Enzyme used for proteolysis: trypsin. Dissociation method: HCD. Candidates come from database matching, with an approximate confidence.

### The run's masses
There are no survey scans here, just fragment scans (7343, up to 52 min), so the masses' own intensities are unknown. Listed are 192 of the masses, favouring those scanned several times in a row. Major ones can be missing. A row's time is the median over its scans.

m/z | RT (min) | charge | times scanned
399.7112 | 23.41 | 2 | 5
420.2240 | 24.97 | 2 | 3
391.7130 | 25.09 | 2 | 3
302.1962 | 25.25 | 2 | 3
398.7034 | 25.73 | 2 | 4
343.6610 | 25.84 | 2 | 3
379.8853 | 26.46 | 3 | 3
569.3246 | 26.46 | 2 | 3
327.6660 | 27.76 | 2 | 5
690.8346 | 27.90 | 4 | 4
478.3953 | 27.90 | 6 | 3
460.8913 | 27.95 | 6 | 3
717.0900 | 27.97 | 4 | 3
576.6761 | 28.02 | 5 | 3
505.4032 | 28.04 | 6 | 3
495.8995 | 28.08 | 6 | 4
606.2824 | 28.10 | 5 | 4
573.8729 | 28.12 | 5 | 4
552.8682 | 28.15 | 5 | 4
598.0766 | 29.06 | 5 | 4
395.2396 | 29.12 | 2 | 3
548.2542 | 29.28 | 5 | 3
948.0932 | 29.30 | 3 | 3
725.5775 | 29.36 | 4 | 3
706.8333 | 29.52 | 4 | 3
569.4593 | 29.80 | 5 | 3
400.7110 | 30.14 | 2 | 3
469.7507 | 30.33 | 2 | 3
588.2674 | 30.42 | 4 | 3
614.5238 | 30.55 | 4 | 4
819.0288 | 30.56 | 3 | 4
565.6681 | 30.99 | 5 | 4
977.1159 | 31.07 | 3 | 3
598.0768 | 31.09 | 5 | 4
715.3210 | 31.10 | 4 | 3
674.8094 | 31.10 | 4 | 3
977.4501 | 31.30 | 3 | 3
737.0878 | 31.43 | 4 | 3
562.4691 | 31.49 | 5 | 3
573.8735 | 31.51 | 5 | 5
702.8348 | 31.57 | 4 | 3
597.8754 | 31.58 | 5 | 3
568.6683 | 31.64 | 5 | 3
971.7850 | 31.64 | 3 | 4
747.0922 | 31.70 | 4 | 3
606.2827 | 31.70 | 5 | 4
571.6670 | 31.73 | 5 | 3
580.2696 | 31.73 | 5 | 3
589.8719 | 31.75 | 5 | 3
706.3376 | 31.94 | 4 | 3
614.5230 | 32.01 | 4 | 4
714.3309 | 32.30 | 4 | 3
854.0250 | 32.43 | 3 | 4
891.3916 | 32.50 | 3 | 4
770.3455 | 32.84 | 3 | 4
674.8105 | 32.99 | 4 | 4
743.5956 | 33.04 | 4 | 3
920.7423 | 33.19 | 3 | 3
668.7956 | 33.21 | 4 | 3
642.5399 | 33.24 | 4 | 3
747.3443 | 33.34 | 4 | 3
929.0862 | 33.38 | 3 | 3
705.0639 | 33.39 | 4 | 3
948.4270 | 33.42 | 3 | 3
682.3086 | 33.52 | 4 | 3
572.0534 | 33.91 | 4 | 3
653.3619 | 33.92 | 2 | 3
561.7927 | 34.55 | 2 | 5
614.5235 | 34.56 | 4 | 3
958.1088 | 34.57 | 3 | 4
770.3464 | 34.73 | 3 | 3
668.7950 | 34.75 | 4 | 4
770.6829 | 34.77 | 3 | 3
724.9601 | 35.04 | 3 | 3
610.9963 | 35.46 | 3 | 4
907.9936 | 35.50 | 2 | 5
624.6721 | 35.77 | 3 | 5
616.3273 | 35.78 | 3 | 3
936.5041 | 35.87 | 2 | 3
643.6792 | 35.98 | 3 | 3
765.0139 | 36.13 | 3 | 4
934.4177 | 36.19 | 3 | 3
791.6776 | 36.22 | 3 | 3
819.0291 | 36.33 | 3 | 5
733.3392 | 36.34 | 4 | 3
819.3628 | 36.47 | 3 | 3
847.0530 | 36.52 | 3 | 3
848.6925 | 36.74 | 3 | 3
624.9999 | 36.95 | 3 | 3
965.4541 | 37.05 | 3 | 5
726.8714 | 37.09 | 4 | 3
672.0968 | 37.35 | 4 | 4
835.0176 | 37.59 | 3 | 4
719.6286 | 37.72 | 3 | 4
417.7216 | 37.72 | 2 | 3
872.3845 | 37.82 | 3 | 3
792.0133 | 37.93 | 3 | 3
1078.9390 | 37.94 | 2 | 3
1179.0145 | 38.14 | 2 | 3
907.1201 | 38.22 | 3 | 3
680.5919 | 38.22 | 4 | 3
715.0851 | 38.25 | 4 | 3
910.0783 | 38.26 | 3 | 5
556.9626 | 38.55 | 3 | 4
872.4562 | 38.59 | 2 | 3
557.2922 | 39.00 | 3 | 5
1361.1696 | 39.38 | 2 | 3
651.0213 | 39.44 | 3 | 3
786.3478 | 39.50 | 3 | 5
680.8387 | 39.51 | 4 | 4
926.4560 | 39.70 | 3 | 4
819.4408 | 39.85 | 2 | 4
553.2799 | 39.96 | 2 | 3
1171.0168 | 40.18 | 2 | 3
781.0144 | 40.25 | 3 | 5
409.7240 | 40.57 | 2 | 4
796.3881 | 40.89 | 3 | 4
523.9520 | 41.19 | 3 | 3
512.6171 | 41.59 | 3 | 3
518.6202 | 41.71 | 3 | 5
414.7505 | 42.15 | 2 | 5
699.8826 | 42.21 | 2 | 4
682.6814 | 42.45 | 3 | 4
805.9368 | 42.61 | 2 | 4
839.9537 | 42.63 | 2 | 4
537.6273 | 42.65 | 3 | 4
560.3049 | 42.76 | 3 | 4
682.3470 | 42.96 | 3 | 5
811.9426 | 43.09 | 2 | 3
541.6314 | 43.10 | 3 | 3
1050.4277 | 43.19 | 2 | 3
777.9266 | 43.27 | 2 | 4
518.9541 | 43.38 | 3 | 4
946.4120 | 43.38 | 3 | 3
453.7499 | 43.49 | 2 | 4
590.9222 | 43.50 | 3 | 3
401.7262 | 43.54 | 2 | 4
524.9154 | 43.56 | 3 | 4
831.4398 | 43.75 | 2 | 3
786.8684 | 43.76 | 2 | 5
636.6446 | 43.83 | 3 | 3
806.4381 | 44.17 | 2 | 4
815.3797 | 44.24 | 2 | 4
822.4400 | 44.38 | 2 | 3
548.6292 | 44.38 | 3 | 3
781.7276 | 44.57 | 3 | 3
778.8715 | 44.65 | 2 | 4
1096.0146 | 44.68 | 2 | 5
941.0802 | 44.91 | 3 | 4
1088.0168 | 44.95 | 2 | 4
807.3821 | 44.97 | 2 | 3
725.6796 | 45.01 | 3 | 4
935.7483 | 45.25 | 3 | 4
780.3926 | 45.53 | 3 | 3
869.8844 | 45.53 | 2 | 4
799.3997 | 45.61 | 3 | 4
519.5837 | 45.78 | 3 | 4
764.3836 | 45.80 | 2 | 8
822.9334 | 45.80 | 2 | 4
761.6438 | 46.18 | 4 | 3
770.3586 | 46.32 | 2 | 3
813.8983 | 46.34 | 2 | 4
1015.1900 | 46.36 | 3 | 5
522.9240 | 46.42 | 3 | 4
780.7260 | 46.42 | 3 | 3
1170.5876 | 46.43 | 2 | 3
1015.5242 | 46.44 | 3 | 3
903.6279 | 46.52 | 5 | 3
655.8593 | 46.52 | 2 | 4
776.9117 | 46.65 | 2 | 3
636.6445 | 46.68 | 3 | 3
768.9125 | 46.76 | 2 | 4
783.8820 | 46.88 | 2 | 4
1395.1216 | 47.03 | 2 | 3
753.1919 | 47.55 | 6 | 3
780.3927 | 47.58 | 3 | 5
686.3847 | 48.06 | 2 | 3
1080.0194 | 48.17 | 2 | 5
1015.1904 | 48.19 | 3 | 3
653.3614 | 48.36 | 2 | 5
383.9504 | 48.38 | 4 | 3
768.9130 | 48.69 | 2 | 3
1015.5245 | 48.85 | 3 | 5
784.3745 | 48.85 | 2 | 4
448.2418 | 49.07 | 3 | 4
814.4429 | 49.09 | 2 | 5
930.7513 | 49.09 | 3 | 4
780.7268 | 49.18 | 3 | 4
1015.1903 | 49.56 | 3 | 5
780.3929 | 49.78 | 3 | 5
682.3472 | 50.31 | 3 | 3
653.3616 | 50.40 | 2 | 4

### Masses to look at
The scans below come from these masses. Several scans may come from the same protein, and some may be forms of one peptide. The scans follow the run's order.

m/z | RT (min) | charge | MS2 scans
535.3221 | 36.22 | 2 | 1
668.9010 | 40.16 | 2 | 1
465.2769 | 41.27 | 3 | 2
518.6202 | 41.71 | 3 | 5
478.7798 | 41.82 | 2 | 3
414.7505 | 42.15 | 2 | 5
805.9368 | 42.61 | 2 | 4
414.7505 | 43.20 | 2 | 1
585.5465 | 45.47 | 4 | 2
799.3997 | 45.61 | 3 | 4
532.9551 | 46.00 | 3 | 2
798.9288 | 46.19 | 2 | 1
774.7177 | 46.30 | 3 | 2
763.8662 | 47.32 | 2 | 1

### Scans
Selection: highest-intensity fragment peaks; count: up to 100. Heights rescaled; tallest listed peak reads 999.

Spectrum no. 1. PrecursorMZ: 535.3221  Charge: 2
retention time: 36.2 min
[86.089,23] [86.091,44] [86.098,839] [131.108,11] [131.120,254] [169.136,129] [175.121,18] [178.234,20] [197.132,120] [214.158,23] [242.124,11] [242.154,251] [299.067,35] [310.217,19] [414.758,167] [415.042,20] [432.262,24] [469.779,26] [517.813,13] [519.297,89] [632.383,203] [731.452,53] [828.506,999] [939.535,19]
Assignment: IQPVLSGLSR
Certainty: confident
Source protein: Chymotrypsinogen A (P00766)
Interpreted peaks: 86.098 immonium L/I | 169.136 internal-PV-CO | 175.121 y1 | 197.132 internal-PV | 214.158 a2 | 242.154 b2 | 310.217 internal-PVL | 414.758 y8++ | 432.262 y4 | 469.779 y9-H2O++ | 519.297 y5 | 632.383 y6 | 731.452 y7 | 828.506 y8 | 939.535 y9-NH3

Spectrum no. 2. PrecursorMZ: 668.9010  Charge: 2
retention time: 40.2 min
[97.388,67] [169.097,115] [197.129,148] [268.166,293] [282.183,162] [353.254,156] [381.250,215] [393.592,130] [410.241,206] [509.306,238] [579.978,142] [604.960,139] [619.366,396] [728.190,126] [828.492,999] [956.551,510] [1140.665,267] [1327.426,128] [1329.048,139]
Assignment: VPAIQPVLSGLSR
Certainty: fairly confident
Source protein: Chymotrypsinogen A (P00766)
Interpreted peaks: 169.097 internal-PA | 197.129 b2 | 268.166 b3 | 282.183 internal-PAI | 353.254 a4 | 381.250 b4 | 410.241 internal-PAIQ | 509.306 b5 | 619.366 y12++ | 828.492 y8 | 956.551 y9 | 1140.665 y11

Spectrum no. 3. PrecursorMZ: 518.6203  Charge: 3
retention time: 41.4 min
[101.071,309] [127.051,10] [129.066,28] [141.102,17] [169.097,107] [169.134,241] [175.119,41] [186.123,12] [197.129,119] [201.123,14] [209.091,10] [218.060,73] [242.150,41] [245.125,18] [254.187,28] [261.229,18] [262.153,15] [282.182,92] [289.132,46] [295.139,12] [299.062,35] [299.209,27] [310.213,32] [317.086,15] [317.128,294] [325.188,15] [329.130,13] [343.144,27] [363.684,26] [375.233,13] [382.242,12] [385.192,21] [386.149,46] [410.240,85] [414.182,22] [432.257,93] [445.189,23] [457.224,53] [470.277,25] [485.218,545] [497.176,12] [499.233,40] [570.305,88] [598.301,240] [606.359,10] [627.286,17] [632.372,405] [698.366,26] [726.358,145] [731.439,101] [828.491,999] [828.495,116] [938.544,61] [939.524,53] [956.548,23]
Against scan 2, this peptide measures about 217.05 Da heavier. Shared peaks include that scan's y8 and y9. Shifted by that mass: scan 2's b2 to 414.182 (b4 here), b3 to 485.218 (b5 here), b4 to 598.301 (b6 here), b5 to 726.358 (b7 here).
Assignment: C(cam)GVPAIQPVLSGLSR
Certainty: confident
Source protein: Chymotrypsinogen A (P00766)
Interpreted peaks: 101.071 immonium Q | 141.102 internal-PA-CO | 169.097 internal-PA | 169.134 internal-VP-CO | 175.119 y1 | 197.129 internal-VP | 201.123 internal-LS | 218.060 b2 | 242.150 internal-IQ | 245.125 y2-NH3 | 262.153 y2 | 282.182 internal-PAI | 289.132 a3 | 310.213 internal-PVL | 317.128 b3 | 325.188 internal-QPV | 375.233 y3 | 410.240 internal-PAIQ | 414.182 b4 | 432.257 y4 | 457.224 a5 | 485.218 b5 | 570.305 a6 | 598.301 b6 | 606.359 internal-PAIQPV | 632.372 y6 | 698.366 a7 | 726.358 b7 | 731.439 y7 | 828.495 y8 | 938.544 y9-H2O | 939.524 y9-NH3 | 956.548 y9

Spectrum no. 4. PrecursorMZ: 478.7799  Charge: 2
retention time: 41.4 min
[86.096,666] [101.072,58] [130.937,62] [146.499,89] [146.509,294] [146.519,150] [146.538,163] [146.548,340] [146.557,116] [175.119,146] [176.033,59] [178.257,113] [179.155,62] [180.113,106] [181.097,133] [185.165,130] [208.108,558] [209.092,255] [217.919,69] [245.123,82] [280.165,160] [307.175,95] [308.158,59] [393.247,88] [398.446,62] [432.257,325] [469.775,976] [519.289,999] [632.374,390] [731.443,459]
Against scan 1, this peptide measures about 113.08 Da lighter. The peaks in common include scan 1's y1, y4, y5, y6 and y7.
Assignment: QPVLSGLSR
Certainty: confident
Source protein: Chymotrypsinogen A (P00766)
Interpreted peaks: 86.096 immonium L/I | 101.072 a1 | 175.119 y1 | 208.108 b2-H2O | 209.092 b2-NH3 | 245.123 y2-NH3 | 307.175 b3-H2O | 308.158 b3-NH3 | 432.257 y4 | 469.775 parent-H2O++ | 519.289 y5 | 632.374 y6 | 731.443 y7

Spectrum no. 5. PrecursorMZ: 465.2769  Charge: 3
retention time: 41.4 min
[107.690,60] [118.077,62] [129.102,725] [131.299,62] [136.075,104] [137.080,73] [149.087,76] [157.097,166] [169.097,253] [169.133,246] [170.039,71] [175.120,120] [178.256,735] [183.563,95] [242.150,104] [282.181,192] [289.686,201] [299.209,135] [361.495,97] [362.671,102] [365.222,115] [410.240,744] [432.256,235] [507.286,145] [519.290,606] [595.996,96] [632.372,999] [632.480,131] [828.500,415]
Relative to scan 3, this peptide measures about 160.03 Da lighter. The peaks in common include that scan's y1, y4, y6 and y8. Moved by the same mass: that scan's b3 to 157.097 (b2 here).
Assignment: GVPAIQPVLSGLSR
Certainty: fairly confident
Source protein: Chymotrypsinogen A (P00766)
Interpreted peaks: 129.102 a2 | 157.097 b2 | 169.097 internal-PA | 175.120 y1 | 242.150 internal-IQ | 282.181 internal-PAI | 410.240 internal-PAIQ | 432.256 y4 | 519.290 y5 | 632.372 y6 | 828.500 y8

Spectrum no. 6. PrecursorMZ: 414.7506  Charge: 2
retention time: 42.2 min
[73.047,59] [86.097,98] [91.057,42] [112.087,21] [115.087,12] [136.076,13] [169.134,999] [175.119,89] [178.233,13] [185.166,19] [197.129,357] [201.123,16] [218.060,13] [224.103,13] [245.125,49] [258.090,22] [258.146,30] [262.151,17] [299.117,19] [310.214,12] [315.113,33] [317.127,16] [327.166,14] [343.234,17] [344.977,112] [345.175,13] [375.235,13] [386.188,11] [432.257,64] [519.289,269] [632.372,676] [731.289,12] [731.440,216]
Compared with scan 4, this peptide measures about 128.06 Da lighter. The peaks in common include scan 4's y1, y4, y5, y6 and y7.
Assignment: PVLSGLSR
Certainty: confident
Source protein: Chymotrypsinogen A (P00766)
Interpreted peaks: 86.097 immonium L/I | 112.087 immonium R-NH3 | 169.134 a2 | 175.119 y1 | 197.129 b2 | 201.123 internal-LS | 245.125 y2-NH3 | 258.146 internal-LSG | 262.151 y2 | 310.214 b3 | 345.175 internal-SGLS | 375.235 y3 | 432.257 y4 | 519.289 y5 | 632.372 y6 | 731.440 y7

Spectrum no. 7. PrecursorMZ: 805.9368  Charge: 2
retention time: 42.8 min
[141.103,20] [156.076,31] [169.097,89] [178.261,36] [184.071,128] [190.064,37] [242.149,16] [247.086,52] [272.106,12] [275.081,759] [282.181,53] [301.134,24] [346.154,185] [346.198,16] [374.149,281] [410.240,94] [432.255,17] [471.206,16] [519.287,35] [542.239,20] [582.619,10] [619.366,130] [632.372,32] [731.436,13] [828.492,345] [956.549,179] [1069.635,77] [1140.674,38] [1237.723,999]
Relative to scan 3, the neutral mass is about 57.02 Da heavier. The peaks in common include that scan's y4, y6, y7, y8 and y9. Shifted by that mass: that scan's b2 to 275.081, b3 to 374.149, b4 to 471.206, b5 to 542.239.
Assignment: (cam)-C(cam)GVPAIQPVLSGLSR
Certainty: leaning
Source protein: Chymotrypsinogen A (P00766), if the peptide is right
Interpreted peaks: 141.103 internal-PA-CO | 169.097 internal-PA | 190.064 a1 | 242.149 internal-IQ | 247.086 a2 | 275.081 b2 | 282.181 internal-PAI | 346.154 a3 | 374.149 b3 | 410.240 internal-PAIQ | 432.255 y4 | 471.206 b4 | 519.287 y5 | 542.239 b5 | 619.366 y12++ | 632.372 y6 | 731.436 y7 | 828.492 y8 | 956.549 y9 | 1069.635 y10 | 1140.674 y11 | 1237.723 y12

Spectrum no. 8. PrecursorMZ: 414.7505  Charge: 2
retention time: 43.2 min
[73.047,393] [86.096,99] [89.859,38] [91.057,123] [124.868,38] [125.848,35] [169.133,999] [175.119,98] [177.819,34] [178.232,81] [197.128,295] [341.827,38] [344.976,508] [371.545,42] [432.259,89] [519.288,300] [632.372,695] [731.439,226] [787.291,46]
The same precursor as scan 6. Shared peaks include scan 6's b2, y1, y4, y5, y6 and y7.
Assignment: PVLSGLSR
Certainty: confident
Source protein: Chymotrypsinogen A (P00766)
Interpreted peaks: 86.096 immonium L/I | 169.133 a2 | 175.119 y1 | 197.128 b2 | 432.259 y4 | 519.288 y5 | 632.372 y6 | 731.439 y7

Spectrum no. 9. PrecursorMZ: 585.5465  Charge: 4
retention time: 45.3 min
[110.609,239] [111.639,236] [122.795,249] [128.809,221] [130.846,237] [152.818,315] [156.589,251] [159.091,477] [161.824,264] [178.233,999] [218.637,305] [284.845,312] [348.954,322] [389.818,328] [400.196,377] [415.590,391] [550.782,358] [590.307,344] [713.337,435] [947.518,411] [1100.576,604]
Assignment: IVNGEEAVPGSWPWQVSLQDK
Certainty: tentative
Source protein: Chymotrypsinogen A (P00766), if the peptide is right
Interpreted peaks: 159.091 immonium W | 550.782 y9++ | 590.307 y5 | 713.337 b7 | 1100.576 y9

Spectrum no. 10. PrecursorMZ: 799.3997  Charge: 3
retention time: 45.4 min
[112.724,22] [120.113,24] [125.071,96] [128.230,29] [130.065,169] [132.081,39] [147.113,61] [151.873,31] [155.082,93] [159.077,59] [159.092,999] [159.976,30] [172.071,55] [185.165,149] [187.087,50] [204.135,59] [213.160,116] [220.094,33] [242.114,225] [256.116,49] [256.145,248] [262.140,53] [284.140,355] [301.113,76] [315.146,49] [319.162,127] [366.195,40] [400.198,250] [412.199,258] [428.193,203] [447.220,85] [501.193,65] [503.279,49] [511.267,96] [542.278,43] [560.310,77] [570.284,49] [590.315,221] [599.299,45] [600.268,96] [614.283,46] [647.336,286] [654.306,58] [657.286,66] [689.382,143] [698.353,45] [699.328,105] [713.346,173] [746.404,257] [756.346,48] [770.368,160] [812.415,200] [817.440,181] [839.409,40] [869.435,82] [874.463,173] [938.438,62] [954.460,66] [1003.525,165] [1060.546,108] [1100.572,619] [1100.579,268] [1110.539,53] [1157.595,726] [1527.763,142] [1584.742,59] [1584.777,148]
Assignment: IVNGE(cam)EAVPGSWPWQVSLQDK
Certainty: tentative
Other candidates: (cam)-IVNGEEAVPGSWPWQVSLQDK - doubtful
The site of the modification is ambiguous.
Source protein: Chymotrypsinogen A (P00766), if the peptide is right
Interpreted peaks (top candidate): 147.113 y1 | 159.092 immonium W | 185.165 a2 | 187.087 y3-NH3++ | 213.160 b2 | 242.114 internal-PGS | 262.140 y2 | 412.199 internal-PWQ | 428.193 internal-PGSW | 503.279 y4 | 511.267 internal-PWQV | 542.278 y9-NH3++ | 570.284 b5 | 590.315 y5 | 689.382 y6 | 699.328 b6 | 770.368 b7 | 817.440 y7 | 869.435 b8 | 1003.525 y8 | 1100.572 y9 | 1110.539 b11 | 1527.763 y13

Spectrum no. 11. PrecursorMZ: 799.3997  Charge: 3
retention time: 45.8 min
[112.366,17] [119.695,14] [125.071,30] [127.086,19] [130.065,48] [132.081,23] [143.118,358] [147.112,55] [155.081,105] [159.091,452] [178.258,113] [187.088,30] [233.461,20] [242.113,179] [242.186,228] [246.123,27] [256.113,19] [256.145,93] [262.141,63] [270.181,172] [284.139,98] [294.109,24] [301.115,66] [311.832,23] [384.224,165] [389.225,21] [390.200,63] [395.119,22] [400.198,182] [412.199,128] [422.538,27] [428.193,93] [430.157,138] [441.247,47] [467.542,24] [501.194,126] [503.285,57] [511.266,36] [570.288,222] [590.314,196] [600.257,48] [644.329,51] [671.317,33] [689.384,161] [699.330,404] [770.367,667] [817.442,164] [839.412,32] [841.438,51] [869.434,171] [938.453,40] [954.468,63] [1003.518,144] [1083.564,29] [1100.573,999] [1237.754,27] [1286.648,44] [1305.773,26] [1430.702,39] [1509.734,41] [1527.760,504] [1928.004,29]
Assignment: (cam)-IVNGEEAVPGSWPWQVSLQDK
Certainty: leaning
Source protein: Chymotrypsinogen A (P00766), if the peptide is right
Interpreted peaks: 127.086 internal-PG-CO | 143.118 a1 | 147.112 y1 | 155.081 internal-PG | 159.091 immonium W | 187.088 y3-NH3++ | 242.113 internal-PGS | 242.186 a2 | 256.145 internal-WP-CO | 262.141 y2 | 270.181 b2 | 284.139 internal-WP | 301.115 internal-NGE | 384.224 b3 | 390.200 y3 | 412.199 internal-PWQ | 428.193 internal-PGSW | 430.157 internal-NGEE | 441.247 b4 | 503.285 y4 | 511.266 internal-PWQV | 570.288 b5 | 590.314 y5 | 689.384 y6 | 699.330 b6 | 770.367 b7 | 817.442 y7 | 841.438 a8 | 869.434 b8 | 1003.518 y8 | 1100.573 y9 | 1286.648 y10 | 1430.702 y12 | 1509.734 y13-H2O | 1527.760 y13

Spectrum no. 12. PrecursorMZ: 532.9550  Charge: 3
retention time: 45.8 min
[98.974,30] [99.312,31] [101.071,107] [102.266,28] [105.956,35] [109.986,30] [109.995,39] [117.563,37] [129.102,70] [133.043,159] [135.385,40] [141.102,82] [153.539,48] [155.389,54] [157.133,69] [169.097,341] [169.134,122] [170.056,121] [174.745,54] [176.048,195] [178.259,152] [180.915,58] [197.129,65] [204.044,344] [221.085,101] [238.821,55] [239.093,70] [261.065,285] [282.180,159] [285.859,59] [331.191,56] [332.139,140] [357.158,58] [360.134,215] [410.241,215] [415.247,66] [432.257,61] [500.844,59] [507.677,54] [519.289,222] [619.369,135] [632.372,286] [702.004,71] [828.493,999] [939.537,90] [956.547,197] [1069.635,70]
Relative to scan 3, this peptide measures about 43.00 Da heavier. Recurring here: that scan's y4, y6, y8 and y9. Moved by the same mass: that scan's b2 to 261.065, b3 to 360.134.
Assignment: (carb)-C(cam)GVPAIQPVLSGLSR
Certainty: fairly confident
Source protein: Chymotrypsinogen A (P00766)
Interpreted peaks: 101.071 immonium Q | 133.043 immonium C(cam) | 141.102 internal-PA-CO | 169.097 internal-PA | 169.134 internal-VP-CO | 176.048 a1 | 197.129 internal-VP | 204.044 b1 | 261.065 b2 | 282.180 internal-PAI | 332.139 a3 | 360.134 b3 | 410.241 internal-PAIQ | 432.257 y4 | 519.289 y5 | 619.369 y12++ | 632.372 y6 | 828.493 y8 | 956.547 y9 | 1069.635 y10

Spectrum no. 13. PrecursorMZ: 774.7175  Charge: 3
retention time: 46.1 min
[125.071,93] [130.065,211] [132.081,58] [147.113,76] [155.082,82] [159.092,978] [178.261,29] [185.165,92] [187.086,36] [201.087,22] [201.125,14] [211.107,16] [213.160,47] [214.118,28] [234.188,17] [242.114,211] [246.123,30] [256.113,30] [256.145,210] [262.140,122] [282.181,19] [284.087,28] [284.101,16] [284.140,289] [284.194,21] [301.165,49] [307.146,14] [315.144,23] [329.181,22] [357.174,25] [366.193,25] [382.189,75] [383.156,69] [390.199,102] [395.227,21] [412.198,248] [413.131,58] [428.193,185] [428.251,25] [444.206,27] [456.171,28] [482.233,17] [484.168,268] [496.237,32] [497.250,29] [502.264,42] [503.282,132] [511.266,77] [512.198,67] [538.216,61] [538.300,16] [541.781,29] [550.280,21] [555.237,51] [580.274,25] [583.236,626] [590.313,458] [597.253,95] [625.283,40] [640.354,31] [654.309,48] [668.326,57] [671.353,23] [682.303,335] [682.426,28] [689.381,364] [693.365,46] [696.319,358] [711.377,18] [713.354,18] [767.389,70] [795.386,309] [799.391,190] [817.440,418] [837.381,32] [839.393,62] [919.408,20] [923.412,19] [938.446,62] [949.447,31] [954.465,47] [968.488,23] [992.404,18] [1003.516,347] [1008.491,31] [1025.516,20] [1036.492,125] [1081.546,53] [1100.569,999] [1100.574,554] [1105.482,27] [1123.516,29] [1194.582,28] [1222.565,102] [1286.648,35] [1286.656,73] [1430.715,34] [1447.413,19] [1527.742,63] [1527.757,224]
Assignment: IVN(-nh3)GEEAVPGSWPWQVSLQDK
Certainty: leaning
Source protein: Chymotrypsinogen A (P00766), if the peptide is right
Interpreted peaks: 147.113 y1 | 155.082 internal-PG | 159.092 immonium W | 185.165 a2 | 187.086 y3-NH3++ | 201.087 internal-EA | 201.125 internal-SL | 213.160 b2 | 242.114 internal-PGS | 256.145 internal-WP-CO | 262.140 y2 | 282.181 a3 | 284.087 internal-N(-nh3)GE | 284.140 internal-WP | 315.144 internal-WQ | 329.181 internal-SLQ | 357.174 internal-LQD | 383.156 internal-VN(-nh3)GE | 390.199 y3 | 412.198 internal-PWQ | 413.131 internal-N(-nh3)GEE | 428.193 internal-PGSW | 428.251 internal-QVSL | 444.206 internal-SLQD | 496.237 b5 | 502.264 y8++ | 503.282 y4 | 511.266 internal-PWQV | 541.781 y9-H2O++ | 590.313 y5 | 625.283 b6 | 668.326 a7 | 689.381 y6 | 696.319 b7 | 711.377 internal-PWQVSL | 767.389 a8 | 795.386 b8 | 817.440 y7 | 1003.516 y8 | 1036.492 b11 | 1100.574 y9 | 1194.582 a12 | 1222.565 b12 | 1286.656 y10 | 1430.715 y12 | 1527.757 y13

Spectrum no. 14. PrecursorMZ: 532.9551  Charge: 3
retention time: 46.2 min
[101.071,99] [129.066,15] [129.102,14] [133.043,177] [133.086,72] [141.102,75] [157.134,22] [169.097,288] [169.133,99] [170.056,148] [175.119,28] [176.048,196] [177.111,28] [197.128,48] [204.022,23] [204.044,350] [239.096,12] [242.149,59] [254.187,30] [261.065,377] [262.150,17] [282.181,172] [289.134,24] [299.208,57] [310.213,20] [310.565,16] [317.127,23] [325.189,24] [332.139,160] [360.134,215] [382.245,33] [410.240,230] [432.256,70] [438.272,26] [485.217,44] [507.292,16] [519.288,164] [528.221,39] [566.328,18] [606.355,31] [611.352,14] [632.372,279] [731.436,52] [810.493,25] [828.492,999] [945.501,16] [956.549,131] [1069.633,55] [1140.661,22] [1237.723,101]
The same precursor as scan 12 and at about the same time. The peaks in common include that scan's b2, b3, y4, y5, y6, y8, y9 and y10.
Assignment: (carb)-C(cam)GVPAIQPVLSGLSR
Certainty: fairly confident
Source protein: Chymotrypsinogen A (P00766)
Interpreted peaks: 101.071 immonium Q | 133.043 immonium C(cam) | 141.102 internal-PA-CO | 169.097 internal-PA | 169.133 internal-VP-CO | 175.119 y1 | 176.048 a1 | 197.128 internal-VP | 204.044 b1 | 242.149 internal-IQ | 261.065 b2 | 262.150 y2 | 282.181 internal-PAI | 310.213 internal-PVL | 325.189 internal-QPV | 332.139 a3 | 360.134 b3 | 410.240 internal-PAIQ | 432.256 y4 | 438.272 internal-IQPV | 507.292 internal-PAIQP | 519.288 y5 | 528.221 b5 | 606.355 internal-PAIQPV | 632.372 y6 | 731.436 y7 | 828.492 y8 | 956.549 y9 | 1069.633 y10 | 1140.661 y11 | 1237.723 y12

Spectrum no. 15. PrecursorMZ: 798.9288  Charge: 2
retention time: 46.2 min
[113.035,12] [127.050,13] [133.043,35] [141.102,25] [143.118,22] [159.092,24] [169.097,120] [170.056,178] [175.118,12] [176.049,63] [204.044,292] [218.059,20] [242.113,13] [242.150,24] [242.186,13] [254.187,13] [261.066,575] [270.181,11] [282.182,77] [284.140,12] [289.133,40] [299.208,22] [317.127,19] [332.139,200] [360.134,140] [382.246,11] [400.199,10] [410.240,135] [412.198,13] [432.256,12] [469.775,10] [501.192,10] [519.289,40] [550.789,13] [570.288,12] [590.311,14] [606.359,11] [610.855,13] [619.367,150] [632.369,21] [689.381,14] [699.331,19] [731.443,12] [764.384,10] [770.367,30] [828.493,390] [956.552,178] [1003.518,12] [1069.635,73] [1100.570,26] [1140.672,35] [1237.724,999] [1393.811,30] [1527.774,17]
The same neutral mass as scan 12, in a different charge state and at about the same time. Shared peaks include scan 12's b3, y4, y5, y6, y8, y9, y10 and y12++.
Assignment: (carb)-C(cam)GVPAIQPVLSGLSR
Certainty: fairly confident
Source protein: Chymotrypsinogen A (P00766)
Interpreted peaks: 133.043 immonium C(cam) | 141.102 internal-PA-CO | 169.097 internal-PA | 175.118 y1 | 176.049 a1 | 204.044 b1 | 242.150 internal-IQ | 261.066 b2 | 282.182 internal-PAI | 332.139 a3 | 360.134 b3 | 410.240 internal-PAIQ | 432.256 y4 | 469.775 y9-H2O++ | 519.289 y5 | 606.359 internal-PAIQPV | 610.855 y12-NH3++ | 619.367 y12++ | 632.369 y6 | 731.443 y7 | 828.493 y8 | 956.552 y9 | 1069.635 y10 | 1140.672 y11 | 1237.724 y12 | 1393.811 y14

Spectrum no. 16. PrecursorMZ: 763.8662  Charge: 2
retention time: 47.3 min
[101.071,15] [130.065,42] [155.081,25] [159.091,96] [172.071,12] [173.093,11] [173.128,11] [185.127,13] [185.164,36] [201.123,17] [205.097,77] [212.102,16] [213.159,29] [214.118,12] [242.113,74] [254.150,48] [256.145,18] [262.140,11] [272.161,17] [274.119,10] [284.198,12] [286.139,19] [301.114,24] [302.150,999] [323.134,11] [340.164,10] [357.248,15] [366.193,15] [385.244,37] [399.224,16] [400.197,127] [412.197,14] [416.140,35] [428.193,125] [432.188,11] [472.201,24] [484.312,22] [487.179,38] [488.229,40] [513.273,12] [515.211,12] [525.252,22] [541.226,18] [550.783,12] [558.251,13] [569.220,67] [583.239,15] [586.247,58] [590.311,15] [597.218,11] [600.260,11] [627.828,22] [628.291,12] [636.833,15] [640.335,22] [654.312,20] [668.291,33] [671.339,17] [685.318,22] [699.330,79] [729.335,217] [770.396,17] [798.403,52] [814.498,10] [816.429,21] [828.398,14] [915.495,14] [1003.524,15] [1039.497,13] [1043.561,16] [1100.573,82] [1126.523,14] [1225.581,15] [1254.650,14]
Assignment: IVNGEDAVPGSWPW
Certainty: confident
Source protein: Chymotrypsinogen B (P00767)
Interpreted peaks: 155.081 internal-PG | 159.091 immonium W | 172.071 internal-NG | 185.164 a2 | 205.097 y1 | 213.159 b2 | 214.118 internal-VN | 242.113 internal-PGS | 254.150 internal-VPG | 274.119 internal-SW | 286.139 internal-DAV | 301.114 internal-NGE | 302.150 y2 | 416.140 internal-NGED | 428.193 internal-PGSW | 488.229 y3 | 628.291 b6 | 671.339 a7 | 699.330 b7 | 729.335 y6 | 798.403 b8 | 828.398 y7 | 1039.497 b11 | 1225.581 b12

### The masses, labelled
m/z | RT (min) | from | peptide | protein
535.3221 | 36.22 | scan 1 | IQPVLSGLSR | Chymotrypsinogen A (P00766)
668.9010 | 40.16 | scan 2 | VPAIQPVLSGLSR | Chymotrypsinogen A (P00766)
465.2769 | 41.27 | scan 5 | GVPAIQPVLSGLSR | Chymotrypsinogen A (P00766)
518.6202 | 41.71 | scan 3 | C(cam)GVPAIQPVLSGLSR | Chymotrypsinogen A (P00766)
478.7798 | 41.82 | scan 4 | QPVLSGLSR | Chymotrypsinogen A (P00766)
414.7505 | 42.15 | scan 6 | PVLSGLSR | Chymotrypsinogen A (P00766)
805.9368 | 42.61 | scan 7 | (cam)-C(cam)GVPAIQPVLSGLSR (uncertain) | Chymotrypsinogen A (P00766), if the peptide is right
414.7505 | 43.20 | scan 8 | PVLSGLSR | Chymotrypsinogen A (P00766)
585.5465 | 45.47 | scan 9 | IVNGEEAVPGSWPWQVSLQDK (uncertain) | Chymotrypsinogen A (P00766), if the peptide is right
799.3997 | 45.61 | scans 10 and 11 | (cam)-IVNGEEAVPGSWPWQVSLQDK (uncertain) | Chymotrypsinogen A (P00766), if the peptide is right
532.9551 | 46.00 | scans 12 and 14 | (carb)-C(cam)GVPAIQPVLSGLSR | Chymotrypsinogen A (P00766)
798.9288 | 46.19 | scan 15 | (carb)-C(cam)GVPAIQPVLSGLSR | Chymotrypsinogen A (P00766)
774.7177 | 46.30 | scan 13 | IVN(-nh3)GEEAVPGSWPWQVSLQDK (uncertain) | Chymotrypsinogen A (P00766), if the peptide is right
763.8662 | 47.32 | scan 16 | IVNGEDAVPGSWPW | Chymotrypsinogen B (P00767)

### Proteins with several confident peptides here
- Scans 1, 2, 3, 4, 5, 6, 8, 12, 14 and 15: 6 peptides of Chymotrypsinogen A (P00766). These scans cover residues 1-15 of its 245 residues. Scans 7, 9, 10, 11 and 13 may belong here too.